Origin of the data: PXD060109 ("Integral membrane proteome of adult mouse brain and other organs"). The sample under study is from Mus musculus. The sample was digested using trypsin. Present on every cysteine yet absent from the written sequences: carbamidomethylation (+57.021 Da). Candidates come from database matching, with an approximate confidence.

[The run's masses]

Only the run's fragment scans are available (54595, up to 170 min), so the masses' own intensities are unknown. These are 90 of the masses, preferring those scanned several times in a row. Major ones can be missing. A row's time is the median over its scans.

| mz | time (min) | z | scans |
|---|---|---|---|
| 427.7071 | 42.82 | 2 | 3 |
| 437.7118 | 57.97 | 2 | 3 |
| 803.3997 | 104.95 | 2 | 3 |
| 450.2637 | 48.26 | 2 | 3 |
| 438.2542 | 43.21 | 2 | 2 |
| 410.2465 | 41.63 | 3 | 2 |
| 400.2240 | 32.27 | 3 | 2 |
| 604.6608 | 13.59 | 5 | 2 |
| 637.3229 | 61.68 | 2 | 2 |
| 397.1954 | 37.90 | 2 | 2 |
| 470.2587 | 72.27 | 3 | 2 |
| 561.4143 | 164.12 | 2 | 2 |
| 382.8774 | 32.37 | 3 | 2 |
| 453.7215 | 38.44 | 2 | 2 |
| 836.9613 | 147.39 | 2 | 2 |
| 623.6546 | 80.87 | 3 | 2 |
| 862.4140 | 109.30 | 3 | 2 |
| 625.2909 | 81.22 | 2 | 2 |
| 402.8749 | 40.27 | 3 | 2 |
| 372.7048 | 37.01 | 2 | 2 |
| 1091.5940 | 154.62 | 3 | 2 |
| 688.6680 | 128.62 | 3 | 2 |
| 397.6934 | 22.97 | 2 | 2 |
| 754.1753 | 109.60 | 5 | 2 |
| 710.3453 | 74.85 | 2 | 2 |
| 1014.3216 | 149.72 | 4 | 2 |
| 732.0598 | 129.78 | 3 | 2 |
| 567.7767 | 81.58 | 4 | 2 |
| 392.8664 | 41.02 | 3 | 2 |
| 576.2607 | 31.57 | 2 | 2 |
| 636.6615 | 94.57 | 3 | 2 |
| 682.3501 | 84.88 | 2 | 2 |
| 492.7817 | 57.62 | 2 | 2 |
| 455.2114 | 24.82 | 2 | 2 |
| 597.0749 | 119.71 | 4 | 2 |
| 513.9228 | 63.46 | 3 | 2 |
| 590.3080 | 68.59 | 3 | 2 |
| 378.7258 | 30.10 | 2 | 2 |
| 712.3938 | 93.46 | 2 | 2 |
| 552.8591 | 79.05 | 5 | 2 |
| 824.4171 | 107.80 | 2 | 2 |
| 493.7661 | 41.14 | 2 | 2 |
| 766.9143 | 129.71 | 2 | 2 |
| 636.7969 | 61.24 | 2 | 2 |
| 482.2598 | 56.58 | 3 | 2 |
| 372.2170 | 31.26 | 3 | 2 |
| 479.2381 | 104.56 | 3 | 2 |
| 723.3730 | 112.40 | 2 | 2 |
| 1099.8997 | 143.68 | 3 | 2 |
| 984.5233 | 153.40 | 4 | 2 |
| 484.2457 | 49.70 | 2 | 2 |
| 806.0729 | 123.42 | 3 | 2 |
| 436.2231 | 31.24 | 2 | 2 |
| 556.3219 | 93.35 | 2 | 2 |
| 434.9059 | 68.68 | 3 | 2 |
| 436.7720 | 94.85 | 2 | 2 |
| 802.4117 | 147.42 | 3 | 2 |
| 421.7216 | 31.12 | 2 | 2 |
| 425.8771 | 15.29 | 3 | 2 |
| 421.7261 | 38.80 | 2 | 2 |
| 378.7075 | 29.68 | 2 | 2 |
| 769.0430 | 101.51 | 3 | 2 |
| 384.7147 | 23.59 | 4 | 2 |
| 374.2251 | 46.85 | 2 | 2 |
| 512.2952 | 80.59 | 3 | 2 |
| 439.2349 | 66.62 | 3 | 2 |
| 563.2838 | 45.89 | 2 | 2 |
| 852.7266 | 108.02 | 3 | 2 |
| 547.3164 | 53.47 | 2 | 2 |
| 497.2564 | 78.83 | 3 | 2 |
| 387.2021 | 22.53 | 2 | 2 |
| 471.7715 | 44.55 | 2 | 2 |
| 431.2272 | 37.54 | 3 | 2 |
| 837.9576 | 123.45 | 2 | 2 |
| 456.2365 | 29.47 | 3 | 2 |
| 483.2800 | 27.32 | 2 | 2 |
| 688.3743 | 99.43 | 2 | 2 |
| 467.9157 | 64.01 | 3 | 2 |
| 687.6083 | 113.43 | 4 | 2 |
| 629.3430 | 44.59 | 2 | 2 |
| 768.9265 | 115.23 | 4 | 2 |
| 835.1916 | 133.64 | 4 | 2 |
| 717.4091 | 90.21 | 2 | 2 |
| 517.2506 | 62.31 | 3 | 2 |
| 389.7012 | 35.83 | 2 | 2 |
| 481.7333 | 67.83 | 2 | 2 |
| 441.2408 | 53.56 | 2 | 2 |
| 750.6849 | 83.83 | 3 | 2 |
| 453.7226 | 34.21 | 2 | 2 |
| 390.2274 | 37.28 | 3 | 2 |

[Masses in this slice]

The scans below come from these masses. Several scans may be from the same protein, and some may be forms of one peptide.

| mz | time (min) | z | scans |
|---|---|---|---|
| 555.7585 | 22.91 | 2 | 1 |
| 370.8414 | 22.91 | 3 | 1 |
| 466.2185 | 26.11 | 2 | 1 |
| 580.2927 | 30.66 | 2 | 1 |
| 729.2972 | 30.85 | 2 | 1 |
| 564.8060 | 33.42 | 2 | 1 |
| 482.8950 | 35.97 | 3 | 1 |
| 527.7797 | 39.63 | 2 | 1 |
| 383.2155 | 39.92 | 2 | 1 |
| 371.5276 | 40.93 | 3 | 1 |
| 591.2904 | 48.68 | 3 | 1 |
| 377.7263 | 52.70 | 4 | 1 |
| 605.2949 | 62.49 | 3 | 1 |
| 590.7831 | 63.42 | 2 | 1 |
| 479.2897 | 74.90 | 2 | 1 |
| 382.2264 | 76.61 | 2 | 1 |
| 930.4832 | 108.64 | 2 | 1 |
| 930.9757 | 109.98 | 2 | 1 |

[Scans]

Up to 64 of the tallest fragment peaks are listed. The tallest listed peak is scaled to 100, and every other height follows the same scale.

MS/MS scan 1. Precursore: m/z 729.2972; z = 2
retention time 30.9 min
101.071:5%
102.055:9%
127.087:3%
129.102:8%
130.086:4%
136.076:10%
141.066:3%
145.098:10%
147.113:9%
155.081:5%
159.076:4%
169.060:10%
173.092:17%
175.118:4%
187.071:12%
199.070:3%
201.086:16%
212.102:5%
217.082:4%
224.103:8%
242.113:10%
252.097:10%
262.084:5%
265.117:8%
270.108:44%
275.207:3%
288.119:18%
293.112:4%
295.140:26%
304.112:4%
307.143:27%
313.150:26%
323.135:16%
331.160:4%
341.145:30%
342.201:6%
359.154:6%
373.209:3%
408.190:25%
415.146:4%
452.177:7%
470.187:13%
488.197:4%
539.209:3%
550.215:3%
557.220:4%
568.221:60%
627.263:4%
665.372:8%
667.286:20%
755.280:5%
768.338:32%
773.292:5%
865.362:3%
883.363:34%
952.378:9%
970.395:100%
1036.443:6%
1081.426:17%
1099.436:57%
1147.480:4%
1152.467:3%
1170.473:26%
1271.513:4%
Best match: EGTAESDTVCTCK (99%)
Peak labels:
102.055	a1
129.102	y1-18
130.086	y1-17
145.098	internal TA-28
147.113	y1
155.081	internal TA-18
159.076	a2
169.060	b2-18
173.092	internal TA
187.071	b2
199.070	internal ES-18
201.086	internal AE
217.082	internal ES
262.084	internal CT
270.108	b3-18
288.119	b3
304.112	internal SDT
307.143	y2
331.160	a4
341.145	b4-18
359.154	b4
408.190	y3
470.187	b5-18
488.197	b5
557.220	b6-18
568.221	y4
627.263	y11-18^2
667.286	y5
768.338	y6
773.292	b8-18
883.363	y7
952.378	y8-18
970.395	y8
1081.426	y9-18
1099.436	y9
1152.467	y10-18
1170.473	y10
1271.513	y11

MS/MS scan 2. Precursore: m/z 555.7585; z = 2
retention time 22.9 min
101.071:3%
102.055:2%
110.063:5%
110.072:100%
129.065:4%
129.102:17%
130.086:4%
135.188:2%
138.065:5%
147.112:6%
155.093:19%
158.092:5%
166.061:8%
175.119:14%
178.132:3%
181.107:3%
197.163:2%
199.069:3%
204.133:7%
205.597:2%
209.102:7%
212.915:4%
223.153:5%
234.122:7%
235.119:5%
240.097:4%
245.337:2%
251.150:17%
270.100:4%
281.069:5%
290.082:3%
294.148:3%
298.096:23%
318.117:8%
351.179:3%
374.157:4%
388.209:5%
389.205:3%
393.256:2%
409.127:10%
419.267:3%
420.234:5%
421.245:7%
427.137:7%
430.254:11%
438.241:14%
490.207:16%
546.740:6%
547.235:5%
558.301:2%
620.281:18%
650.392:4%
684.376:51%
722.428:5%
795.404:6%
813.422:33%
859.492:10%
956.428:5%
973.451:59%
Best match: HCEPNQGLR (98%)
Peak labels:
101.071	imm Q
102.055	imm E
110.072	imm H
158.092	y1-17
175.119	y1
270.100	a2
290.082	internal CE
298.096	b2
409.127	b3-18
427.137	b3
684.376	y6
795.404	y7-18
813.422	y7
956.428	y8-17
973.451	y8

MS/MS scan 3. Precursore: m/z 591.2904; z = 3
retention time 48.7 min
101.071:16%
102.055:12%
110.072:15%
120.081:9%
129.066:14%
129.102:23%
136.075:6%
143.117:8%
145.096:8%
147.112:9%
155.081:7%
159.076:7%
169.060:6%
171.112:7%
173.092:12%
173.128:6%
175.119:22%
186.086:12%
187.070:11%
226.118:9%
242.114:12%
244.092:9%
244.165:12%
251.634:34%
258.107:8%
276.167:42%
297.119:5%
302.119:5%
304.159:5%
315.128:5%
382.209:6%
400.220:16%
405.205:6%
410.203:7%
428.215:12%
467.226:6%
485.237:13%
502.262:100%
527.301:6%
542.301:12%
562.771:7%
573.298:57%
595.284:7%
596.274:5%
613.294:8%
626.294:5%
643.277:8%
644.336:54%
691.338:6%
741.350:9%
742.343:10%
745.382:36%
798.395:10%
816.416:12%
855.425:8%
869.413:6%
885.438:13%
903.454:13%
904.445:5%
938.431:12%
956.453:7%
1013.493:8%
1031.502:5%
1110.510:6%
Best match: AGEGLGQQGASATAAPETR (99%)
Peak labels:
101.071	a2
102.055	imm E
129.066	b2
143.117	internal GL-28
145.096	internal AT-28
155.081	internal AT-18
159.076	internal AS
169.060	internal GE-18
171.112	internal GL
173.092	internal AT
175.119	y1
186.086	internal GQ
187.070	internal GE
244.092	internal GEG
251.634	y4^2
258.107	b3
276.167	y2
297.119	b4-18
315.128	b4
400.220	a5
405.205	y3
410.203	b5-18
428.215	b5
467.226	b6-18
485.237	b6
502.262	y4
573.298	y5
595.284	b7-18
596.274	b7-17
613.294	b7
644.336	y6
741.350	b8
745.382	y7
816.416	y8
869.413	b10
885.438	y9-18
903.454	y9
938.431	b11-18
956.453	b11
1013.493	y11-18
1031.502	y11
1110.510	b13-18

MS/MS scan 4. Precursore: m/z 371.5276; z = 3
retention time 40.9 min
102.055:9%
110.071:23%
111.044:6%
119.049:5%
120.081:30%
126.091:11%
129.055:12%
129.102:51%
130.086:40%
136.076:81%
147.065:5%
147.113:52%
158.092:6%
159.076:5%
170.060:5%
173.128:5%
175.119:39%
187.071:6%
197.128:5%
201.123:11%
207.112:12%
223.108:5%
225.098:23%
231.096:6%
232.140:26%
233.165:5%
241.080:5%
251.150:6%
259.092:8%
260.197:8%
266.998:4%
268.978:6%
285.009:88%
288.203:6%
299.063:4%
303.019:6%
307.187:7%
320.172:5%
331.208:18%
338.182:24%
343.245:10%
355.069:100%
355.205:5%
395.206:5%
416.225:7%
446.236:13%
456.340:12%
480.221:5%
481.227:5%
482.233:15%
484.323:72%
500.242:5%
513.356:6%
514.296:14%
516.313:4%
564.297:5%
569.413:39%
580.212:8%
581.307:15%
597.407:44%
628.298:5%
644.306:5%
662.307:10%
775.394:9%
Best match: LSHISEDVGR (99%)
Peak labels:
102.055	imm E
110.071	imm H
158.092	y1-17
173.128	a2
175.119	y1
201.123	b2
232.140	y2
320.172	b3-18
331.208	y3
338.182	b3
446.236	y4
500.242	y9^2
662.307	y6
775.394	y7

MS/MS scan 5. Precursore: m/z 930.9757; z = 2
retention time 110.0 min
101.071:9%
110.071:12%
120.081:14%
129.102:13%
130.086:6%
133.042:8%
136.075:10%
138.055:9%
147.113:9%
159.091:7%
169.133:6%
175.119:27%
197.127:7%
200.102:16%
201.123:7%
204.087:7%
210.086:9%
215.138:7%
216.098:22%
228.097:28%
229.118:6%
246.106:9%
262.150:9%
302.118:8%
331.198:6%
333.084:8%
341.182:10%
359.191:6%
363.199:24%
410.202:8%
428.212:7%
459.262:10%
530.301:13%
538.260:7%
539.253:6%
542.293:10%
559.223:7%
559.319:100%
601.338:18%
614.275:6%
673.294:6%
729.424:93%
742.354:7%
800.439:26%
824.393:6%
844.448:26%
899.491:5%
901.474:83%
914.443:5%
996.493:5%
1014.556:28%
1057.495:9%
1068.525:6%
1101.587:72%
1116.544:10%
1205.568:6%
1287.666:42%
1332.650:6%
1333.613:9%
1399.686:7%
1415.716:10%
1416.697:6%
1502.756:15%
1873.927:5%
Best match: GSTLSQWSLGN(deam)GIPVTSR (99%)
Peak labels:
101.071	imm Q
159.091	imm W
169.133	internal PV-28
175.119	y1
197.127	internal PV
201.123	internal LS
215.138	internal TL
216.098	internal SQ
228.097	b3-18
246.106	b3
262.150	y2
331.198	a4
341.182	b4-18
359.191	b4
363.199	y3
428.212	b5-18
542.293	y5-17
559.319	y5
729.424	y7
742.354	b7-18
844.448	y8
901.474	y9
1014.556	y10
1101.587	y11
1287.666	y12
1399.686	b14
1415.716	y13
1502.756	y14

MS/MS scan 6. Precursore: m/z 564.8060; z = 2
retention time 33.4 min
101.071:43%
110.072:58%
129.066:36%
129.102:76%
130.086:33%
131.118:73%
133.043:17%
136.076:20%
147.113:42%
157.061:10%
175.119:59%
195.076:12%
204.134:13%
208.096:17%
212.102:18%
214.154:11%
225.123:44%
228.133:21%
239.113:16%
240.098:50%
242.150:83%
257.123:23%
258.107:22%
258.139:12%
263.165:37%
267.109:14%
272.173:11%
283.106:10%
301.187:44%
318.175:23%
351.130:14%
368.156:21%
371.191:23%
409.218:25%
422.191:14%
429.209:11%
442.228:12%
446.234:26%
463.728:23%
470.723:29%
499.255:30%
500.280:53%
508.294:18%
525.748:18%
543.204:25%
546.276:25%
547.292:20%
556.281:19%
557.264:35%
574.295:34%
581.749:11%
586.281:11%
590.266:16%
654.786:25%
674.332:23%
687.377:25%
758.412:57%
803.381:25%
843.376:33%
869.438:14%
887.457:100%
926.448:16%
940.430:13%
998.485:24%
Best match: LQEAIQQGNK (99%)
Peak labels:
101.071	imm Q
129.102	y1-18
130.086	y1-17
147.113	y1
214.154	a2
225.123	b2-17
242.150	b2
318.175	y3
371.191	b3
429.209	y4-17
442.228	b4
446.234	y4
499.255	y9-18^2
557.264	y5-17
574.295	y5
687.377	y6
758.412	y7
869.438	y8-18
887.457	y8
998.485	y9-17

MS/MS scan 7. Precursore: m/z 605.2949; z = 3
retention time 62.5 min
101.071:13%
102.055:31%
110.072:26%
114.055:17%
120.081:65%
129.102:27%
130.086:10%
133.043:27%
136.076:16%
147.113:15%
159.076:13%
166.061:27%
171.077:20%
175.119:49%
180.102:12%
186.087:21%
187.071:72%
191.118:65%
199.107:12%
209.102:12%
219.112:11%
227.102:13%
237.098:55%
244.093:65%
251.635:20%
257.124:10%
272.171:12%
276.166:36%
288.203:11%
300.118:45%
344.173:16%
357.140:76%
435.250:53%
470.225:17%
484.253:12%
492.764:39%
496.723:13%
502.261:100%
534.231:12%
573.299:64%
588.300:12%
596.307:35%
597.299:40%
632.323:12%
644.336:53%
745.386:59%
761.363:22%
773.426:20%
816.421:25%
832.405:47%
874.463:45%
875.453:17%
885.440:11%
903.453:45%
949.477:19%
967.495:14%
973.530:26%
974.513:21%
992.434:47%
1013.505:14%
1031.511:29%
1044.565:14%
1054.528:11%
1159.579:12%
Compared with scan 3, this peptide measures about 42.01 Da heavier. The peaks in common include scan 3's y4, y4^2, y5, y6, y7, y8, y9 and y11. Shifted by that mass: that scan's b2 to 171.077, b3 to 300.118, b4 to 357.140, b5 to 470.225.
Best match: (ac)-AGEGLGQQGASATAAPETR (99%)
Peak labels:
101.071	imm Q
102.055	imm E
114.055	b1
171.077	b2
175.119	y1
244.093	internal GEG
251.635	y4^2
257.124	internal QGA
276.166	y2
300.118	b3
357.140	b4
470.225	b5
484.253	y4-18
502.261	y4
573.299	y5
644.336	y6
745.386	y7
816.421	y8
885.440	y9-18
903.453	y9
1013.505	y11-18
1031.511	y11
1159.579	y12

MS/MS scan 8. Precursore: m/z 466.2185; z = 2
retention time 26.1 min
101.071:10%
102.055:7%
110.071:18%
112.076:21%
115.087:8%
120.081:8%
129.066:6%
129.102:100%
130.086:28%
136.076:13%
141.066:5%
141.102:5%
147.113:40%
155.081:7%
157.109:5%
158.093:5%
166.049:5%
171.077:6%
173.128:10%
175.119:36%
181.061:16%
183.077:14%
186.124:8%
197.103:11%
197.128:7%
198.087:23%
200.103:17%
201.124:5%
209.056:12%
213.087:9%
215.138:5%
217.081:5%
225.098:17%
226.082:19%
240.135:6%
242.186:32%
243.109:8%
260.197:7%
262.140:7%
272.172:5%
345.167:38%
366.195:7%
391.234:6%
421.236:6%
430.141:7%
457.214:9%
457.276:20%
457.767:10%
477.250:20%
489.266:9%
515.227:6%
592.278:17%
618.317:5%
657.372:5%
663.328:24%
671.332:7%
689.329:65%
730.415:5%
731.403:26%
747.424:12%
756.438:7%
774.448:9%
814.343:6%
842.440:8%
Best match: QNPDGCLK (99%)
Peak labels:
101.071	a1
129.102	y1-18
130.086	y1-17
147.113	y1
225.098	b2-18
226.082	b2-17
242.186	y2-18
243.109	b2
260.197	y2
345.167	y6^2
430.141	internal PDGC
457.214	parent-18^2
477.250	y4
592.278	y5
689.329	y6

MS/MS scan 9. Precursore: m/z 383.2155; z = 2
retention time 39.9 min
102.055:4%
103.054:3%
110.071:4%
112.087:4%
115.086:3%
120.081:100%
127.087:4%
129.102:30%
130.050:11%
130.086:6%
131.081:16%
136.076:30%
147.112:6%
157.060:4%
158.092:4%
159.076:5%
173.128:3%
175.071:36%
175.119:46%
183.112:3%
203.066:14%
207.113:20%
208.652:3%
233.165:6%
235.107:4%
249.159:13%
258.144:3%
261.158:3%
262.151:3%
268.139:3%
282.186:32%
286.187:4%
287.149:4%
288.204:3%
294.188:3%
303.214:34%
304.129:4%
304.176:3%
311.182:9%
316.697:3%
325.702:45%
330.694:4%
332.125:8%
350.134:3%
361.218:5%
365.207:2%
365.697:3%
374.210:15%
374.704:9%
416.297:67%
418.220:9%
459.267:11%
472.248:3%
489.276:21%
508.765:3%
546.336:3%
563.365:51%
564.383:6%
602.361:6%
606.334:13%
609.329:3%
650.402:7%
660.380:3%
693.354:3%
Best match: no confident match

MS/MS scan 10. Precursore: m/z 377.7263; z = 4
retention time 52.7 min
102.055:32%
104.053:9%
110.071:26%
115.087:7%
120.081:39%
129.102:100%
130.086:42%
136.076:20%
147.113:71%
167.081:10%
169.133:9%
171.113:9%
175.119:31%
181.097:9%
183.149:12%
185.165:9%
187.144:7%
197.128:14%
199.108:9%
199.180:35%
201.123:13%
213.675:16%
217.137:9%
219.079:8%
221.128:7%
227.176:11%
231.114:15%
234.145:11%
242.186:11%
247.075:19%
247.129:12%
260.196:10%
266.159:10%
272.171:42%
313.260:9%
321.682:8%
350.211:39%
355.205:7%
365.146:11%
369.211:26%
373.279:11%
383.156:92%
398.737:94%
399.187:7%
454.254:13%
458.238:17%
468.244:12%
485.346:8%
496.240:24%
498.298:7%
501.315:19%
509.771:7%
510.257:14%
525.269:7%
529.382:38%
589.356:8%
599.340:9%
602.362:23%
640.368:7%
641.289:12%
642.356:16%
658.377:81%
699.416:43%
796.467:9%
Best match: IKLVEEPPTTKPR (99%)
Peak labels:
102.055	imm E
169.133	b3-18^2
175.119	y1
242.186	b2
266.159	y7^3
272.171	y2
350.211	y6^2
398.737	y7^2
454.254	y8-18^2
501.315	y4
602.362	y5
699.416	y6
796.467	y7

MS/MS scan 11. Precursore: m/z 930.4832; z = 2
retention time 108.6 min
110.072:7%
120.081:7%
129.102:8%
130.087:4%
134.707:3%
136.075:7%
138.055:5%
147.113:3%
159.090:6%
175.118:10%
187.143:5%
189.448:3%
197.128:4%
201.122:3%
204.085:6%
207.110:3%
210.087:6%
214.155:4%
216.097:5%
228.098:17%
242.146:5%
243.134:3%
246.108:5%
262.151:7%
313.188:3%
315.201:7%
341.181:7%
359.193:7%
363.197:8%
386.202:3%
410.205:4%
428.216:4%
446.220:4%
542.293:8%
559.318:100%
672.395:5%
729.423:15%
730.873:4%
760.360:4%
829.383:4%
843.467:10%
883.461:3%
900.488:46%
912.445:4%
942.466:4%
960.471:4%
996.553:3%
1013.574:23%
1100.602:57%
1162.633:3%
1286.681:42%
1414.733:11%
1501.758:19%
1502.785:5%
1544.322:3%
Relative to scan 5, the neutral mass is about 0.98 Da lighter. Recurring here: that scan's b3, b4, y1, y2, y3, y5 and y7. Shifted by that mass: that scan's y8 to 843.467, y9 to 900.488, y10 to 1013.574, y11 to 1100.602, y12 to 1286.681.
Best match: GSTLSQWSLGNGIPVTSR (99%)
Peak labels:
159.090	imm W
175.118	y1
197.128	internal PV
201.122	internal LS
216.097	internal SQ
228.098	b3-18
246.108	b3
262.151	y2
341.181	b4-18
359.193	b4
363.197	y3
428.216	b5-18
446.220	b5
542.293	y5-17
559.318	y5
672.395	y6
729.423	y7
760.360	b7
829.383	b8-18
843.467	y8
883.461	y9-17
900.488	y9
942.466	b9-18
960.471	b9
996.553	y10-17
1013.574	y10
1100.602	y11
1286.681	y12
1414.733	y13
1501.758	y14

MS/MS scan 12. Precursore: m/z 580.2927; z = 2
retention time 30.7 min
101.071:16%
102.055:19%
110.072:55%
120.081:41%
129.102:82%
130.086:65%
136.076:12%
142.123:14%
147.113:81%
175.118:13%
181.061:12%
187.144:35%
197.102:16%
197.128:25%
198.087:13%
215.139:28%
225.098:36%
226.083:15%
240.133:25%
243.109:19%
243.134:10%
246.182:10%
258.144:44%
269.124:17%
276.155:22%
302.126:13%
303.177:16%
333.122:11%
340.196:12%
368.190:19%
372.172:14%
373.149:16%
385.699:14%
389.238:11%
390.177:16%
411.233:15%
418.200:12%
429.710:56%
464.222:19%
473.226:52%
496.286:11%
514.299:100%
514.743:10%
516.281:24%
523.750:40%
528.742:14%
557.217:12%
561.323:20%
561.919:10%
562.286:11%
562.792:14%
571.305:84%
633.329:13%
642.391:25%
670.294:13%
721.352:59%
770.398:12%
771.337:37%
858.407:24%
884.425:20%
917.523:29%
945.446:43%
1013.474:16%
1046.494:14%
Best match: LTSHCTALEK (99%)
Peak labels:
102.055	imm E
110.072	imm H
129.102	y1-18
130.086	y1-17
147.113	y1
187.144	a2
197.102	internal SH-28
197.128	b2-18
215.139	b2
225.098	internal SH
243.134	internal LE
258.144	y2-18
276.155	y2
333.122	internal CTA
389.238	y3
429.710	y7^2
464.222	y8-18^2
473.226	y8^2
514.743	y9-18^2
523.750	y9^2
561.323	y5
721.352	y6
771.337	b7
858.407	y7
884.425	b8
945.446	y8
1013.474	b9
1046.494	y9
Probable second peptide in the scan: QNFQKPGNVK [z=2] - b2 243.109, y2 246.182, b3 390.177, y5 514.299, y6 642.391, y8 917.523

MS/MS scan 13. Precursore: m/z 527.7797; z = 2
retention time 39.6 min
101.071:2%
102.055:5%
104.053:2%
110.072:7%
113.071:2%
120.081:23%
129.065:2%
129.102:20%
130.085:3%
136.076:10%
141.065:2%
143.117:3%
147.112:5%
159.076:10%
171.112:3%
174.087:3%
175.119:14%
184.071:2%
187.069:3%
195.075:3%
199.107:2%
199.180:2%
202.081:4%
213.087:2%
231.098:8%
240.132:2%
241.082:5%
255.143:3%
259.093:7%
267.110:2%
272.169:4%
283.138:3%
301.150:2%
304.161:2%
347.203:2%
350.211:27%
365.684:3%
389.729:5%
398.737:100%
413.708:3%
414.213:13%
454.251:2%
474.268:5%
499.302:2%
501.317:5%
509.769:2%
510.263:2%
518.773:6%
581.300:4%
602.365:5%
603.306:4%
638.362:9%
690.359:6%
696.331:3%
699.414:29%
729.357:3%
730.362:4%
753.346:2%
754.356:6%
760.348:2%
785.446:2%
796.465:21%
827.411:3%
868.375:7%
Relative to scan 10, the neutral mass is about 453.33 Da lighter. The peaks in common include that scan's y1, y2, y4, y5, y6, y6^2, y7 and y7^2.
Best match: EEPPTTKPR (99%)
Peak labels:
102.055	a1
171.112	internal PT-28
175.119	y1
199.107	internal PT
231.098	a2
241.082	b2-18
255.143	y2-17
259.093	b2
272.169	y2
350.211	y6^2
389.729	y7-18^2
398.737	y7^2
454.251	y8-18^2
501.317	y4
518.773	parent-18^2
602.365	y5
699.414	y6
796.465	y7

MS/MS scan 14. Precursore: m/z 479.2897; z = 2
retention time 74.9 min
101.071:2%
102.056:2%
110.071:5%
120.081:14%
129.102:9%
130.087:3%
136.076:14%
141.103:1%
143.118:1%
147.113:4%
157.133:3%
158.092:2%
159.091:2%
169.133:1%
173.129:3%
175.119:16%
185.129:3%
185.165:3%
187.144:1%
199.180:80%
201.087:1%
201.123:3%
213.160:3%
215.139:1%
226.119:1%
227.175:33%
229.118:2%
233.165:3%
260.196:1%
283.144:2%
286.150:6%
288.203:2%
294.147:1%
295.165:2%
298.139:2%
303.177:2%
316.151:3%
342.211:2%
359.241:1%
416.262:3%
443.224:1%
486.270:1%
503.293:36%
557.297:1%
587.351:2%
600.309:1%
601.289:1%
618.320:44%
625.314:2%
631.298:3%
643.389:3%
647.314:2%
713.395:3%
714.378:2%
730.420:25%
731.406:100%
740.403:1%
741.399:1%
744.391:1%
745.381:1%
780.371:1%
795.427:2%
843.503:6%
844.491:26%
Best match: ILIDSIQR (99%)
Peak labels:
101.071	imm Q
158.092	y1-17
173.129	internal SI-28
175.119	y1
199.180	a2
201.123	internal SI
227.175	b2
229.118	internal ID
286.150	y2-17
298.139	internal IDS-18
303.177	y2
316.151	internal IDS
416.262	y3
486.270	y4-17
503.293	y4
600.309	y5-18
601.289	y5-17
618.320	y5
713.395	y6-18
714.378	y6-17
731.406	y6
844.491	y7
Probable second peptide in the scan: ILSGNLALR [z=2] - y2 288.203, y3 359.241, y6 643.389, y7 730.420, y8 843.503

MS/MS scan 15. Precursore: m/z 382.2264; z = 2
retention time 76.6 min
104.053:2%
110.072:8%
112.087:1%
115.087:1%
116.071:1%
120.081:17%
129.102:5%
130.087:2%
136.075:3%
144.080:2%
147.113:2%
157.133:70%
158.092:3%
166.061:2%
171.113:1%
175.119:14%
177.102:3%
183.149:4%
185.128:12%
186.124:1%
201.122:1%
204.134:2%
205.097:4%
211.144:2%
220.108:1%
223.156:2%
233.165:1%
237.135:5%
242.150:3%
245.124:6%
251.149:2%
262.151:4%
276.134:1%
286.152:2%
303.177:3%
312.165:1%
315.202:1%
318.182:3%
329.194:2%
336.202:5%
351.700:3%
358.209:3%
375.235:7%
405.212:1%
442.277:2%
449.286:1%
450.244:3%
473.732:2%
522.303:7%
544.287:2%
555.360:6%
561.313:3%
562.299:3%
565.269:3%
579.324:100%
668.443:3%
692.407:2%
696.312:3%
Best match: AIGFLSR (99%)
Peak labels:
112.087	imm R-17
120.081	imm F
157.133	a2
158.092	y1-17
171.113	internal IG
175.119	y1
177.102	internal GF-28
185.128	b2
201.122	internal LS
205.097	internal GF
242.150	b3
245.124	y2-17
262.151	y2
318.182	internal IGF
358.209	y3-17
375.235	y3
405.212	internal GFLS
522.303	y4
561.313	y5-18
562.299	y5-17
579.324	y5
692.407	y6
Probable second peptide in the scan: VVHIMDFQR [z=3] - y2 303.177, b3 336.202, b4 449.286, y3 450.244, y4 565.269, y5 696.312

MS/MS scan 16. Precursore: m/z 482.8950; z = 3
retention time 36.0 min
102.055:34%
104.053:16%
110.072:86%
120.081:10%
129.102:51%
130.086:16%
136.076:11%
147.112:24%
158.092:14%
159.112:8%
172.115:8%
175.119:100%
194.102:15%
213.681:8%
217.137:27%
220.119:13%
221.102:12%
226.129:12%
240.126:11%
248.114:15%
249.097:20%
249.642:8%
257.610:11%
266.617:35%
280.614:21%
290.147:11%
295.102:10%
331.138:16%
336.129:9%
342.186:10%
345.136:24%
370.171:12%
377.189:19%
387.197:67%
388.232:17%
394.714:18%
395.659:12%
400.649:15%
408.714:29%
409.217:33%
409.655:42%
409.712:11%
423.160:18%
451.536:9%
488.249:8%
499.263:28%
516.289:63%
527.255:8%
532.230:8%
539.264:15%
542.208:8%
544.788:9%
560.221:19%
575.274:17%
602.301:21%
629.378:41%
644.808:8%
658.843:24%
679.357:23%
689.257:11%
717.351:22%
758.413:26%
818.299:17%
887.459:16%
Best match: (fo)-EHQHEEIQNVR (85%)
Peak labels:
102.055	imm E
110.072	imm H
158.092	y1-17
175.119	y1
280.614	b4^2
295.102	b2
336.129	b5-18^2
345.136	b5^2
388.232	y3
400.649	b6-18^2
409.655	b6^2
423.160	b3
499.263	y4-17
516.289	y4
532.230	a4
542.208	b4-18
560.221	b4
629.378	y5
689.257	b5
758.413	y6
818.299	b6
887.459	y7

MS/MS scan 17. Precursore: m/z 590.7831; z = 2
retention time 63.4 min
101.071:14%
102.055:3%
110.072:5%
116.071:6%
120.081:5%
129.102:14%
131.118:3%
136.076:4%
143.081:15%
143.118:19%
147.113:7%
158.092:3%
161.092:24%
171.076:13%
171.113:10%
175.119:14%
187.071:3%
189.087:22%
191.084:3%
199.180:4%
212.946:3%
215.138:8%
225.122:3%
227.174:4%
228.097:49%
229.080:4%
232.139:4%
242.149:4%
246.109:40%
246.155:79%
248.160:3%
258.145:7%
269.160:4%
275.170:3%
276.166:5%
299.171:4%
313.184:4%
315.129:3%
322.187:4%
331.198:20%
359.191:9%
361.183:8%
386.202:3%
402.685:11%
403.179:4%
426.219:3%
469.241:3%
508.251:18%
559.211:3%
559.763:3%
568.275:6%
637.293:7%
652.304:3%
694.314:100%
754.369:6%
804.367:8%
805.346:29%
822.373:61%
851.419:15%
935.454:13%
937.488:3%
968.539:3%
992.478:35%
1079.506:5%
Best match: TSGLQGEFDAR (99%)
Peak labels:
101.071	imm Q
102.055	imm E
120.081	imm F
143.118	internal GL-28
158.092	y1-17
161.092	a2
171.076	b2-18
171.113	internal GL
175.119	y1
187.071	internal GE
189.087	b2
228.097	b3-18
242.149	internal LQ
246.109	b3
246.155	y2
258.145	internal SGL
299.171	internal GLQ
315.129	internal QGE
331.198	a4
359.191	b4
361.183	y3
386.202	internal SGLQ
402.685	y7-18^2
403.179	y7-17^2
469.241	b5-18
508.251	y4
637.293	y5
694.314	y6
804.367	y7-18
805.346	y7-17
822.373	y7
935.454	y8
992.478	y9
1079.506	y10

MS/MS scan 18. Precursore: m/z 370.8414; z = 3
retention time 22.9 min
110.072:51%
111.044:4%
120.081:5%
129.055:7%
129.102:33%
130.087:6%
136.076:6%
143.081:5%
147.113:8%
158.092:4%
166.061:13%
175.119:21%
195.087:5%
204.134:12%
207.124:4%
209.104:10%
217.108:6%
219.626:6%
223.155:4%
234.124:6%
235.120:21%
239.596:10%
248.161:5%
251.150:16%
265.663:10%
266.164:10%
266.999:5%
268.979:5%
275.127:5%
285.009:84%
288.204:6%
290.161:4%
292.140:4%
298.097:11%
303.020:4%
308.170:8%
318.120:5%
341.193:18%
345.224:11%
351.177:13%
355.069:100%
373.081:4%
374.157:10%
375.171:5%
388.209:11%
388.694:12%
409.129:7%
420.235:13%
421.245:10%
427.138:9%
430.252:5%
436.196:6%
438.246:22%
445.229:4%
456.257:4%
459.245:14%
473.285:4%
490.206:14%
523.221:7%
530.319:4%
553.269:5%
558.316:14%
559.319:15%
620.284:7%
Same neutral mass as scan 2, at another charge and at about the same time. The peaks in common include scan 2's b2, b3 and y1.
Best match: HCEPNQGLR (99%)
Peak labels:
110.072	imm H
158.092	y1-17
175.119	y1
288.204	y2
298.097	b2
345.224	y3
409.129	b3-18
427.138	b3
456.257	y4-17
473.285	y4

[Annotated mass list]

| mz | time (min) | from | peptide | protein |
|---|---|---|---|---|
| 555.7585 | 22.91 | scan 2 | HCEPNQGLR | Cd40 |
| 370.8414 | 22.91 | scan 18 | HCEPNQGLR | Cd40 |
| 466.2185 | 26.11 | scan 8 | QNPDGCLK | Hspg2 |
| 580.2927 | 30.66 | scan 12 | LTSHCTALEK | Cd40 |
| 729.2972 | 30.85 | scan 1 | EGTAESDTVCTCK | Cd40 |
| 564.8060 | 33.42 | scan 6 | LQEAIQQGNK | Arhgap4 |
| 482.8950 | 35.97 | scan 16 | (fo)-EHQHEEIQNVR | Atl3 |
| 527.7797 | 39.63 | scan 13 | EEPPTTKPR | Rab32 |
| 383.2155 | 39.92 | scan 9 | unassigned | - |
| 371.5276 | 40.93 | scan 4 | LSHISEDVGR | Arhgap4 |
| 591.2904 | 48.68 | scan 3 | AGEGLGQQGASATAAPETR | Rab32 |
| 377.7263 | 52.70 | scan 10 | IKLVEEPPTTKPR | Rab32 |
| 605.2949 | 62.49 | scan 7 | (ac)-AGEGLGQQGASATAAPETR | Rab32 |
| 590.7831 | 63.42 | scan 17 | TSGLQGEFDAR | Ermp1 |
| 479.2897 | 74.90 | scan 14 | ILIDSIQR | Ermp1 |
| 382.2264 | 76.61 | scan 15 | AIGFLSR | Tmem186 |
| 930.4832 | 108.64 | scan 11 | GSTLSQWSLGNGIPVTSR | Ermp1 |
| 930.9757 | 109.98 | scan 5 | GSTLSQWSLGN(deam)GIPVTSR | Ermp1 |

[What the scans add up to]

- Scans 1, 2, 12 and 18: 3 peptides of Tumor necrosis factor receptor superfamily member 5 (Cd40, P27512). These scans cover residues 47-56, 82-90 and 94-106 of its 289 residues.
- Scans 3, 7, 10 and 13: 3 peptides of Ras-related protein Rab-32 (Rab32, Q9CZE3). These scans cover residues 2-20 and 207-219 of its 223 residues.
- Scans 4 and 6: 2 peptides of Rho GTPase activating protein 4 (Arhgap4, B1AUY3). These scans cover residues 133-142 and 485-494 of its 965 residues.
- Scans 5, 11, 14 and 17: 3 peptides of Endoplasmic reticulum metallopeptidase 1 (Ermp1, Q3UVK0). These scans cover residues 94-104, 357-364 and 803-820 of its 898 residues.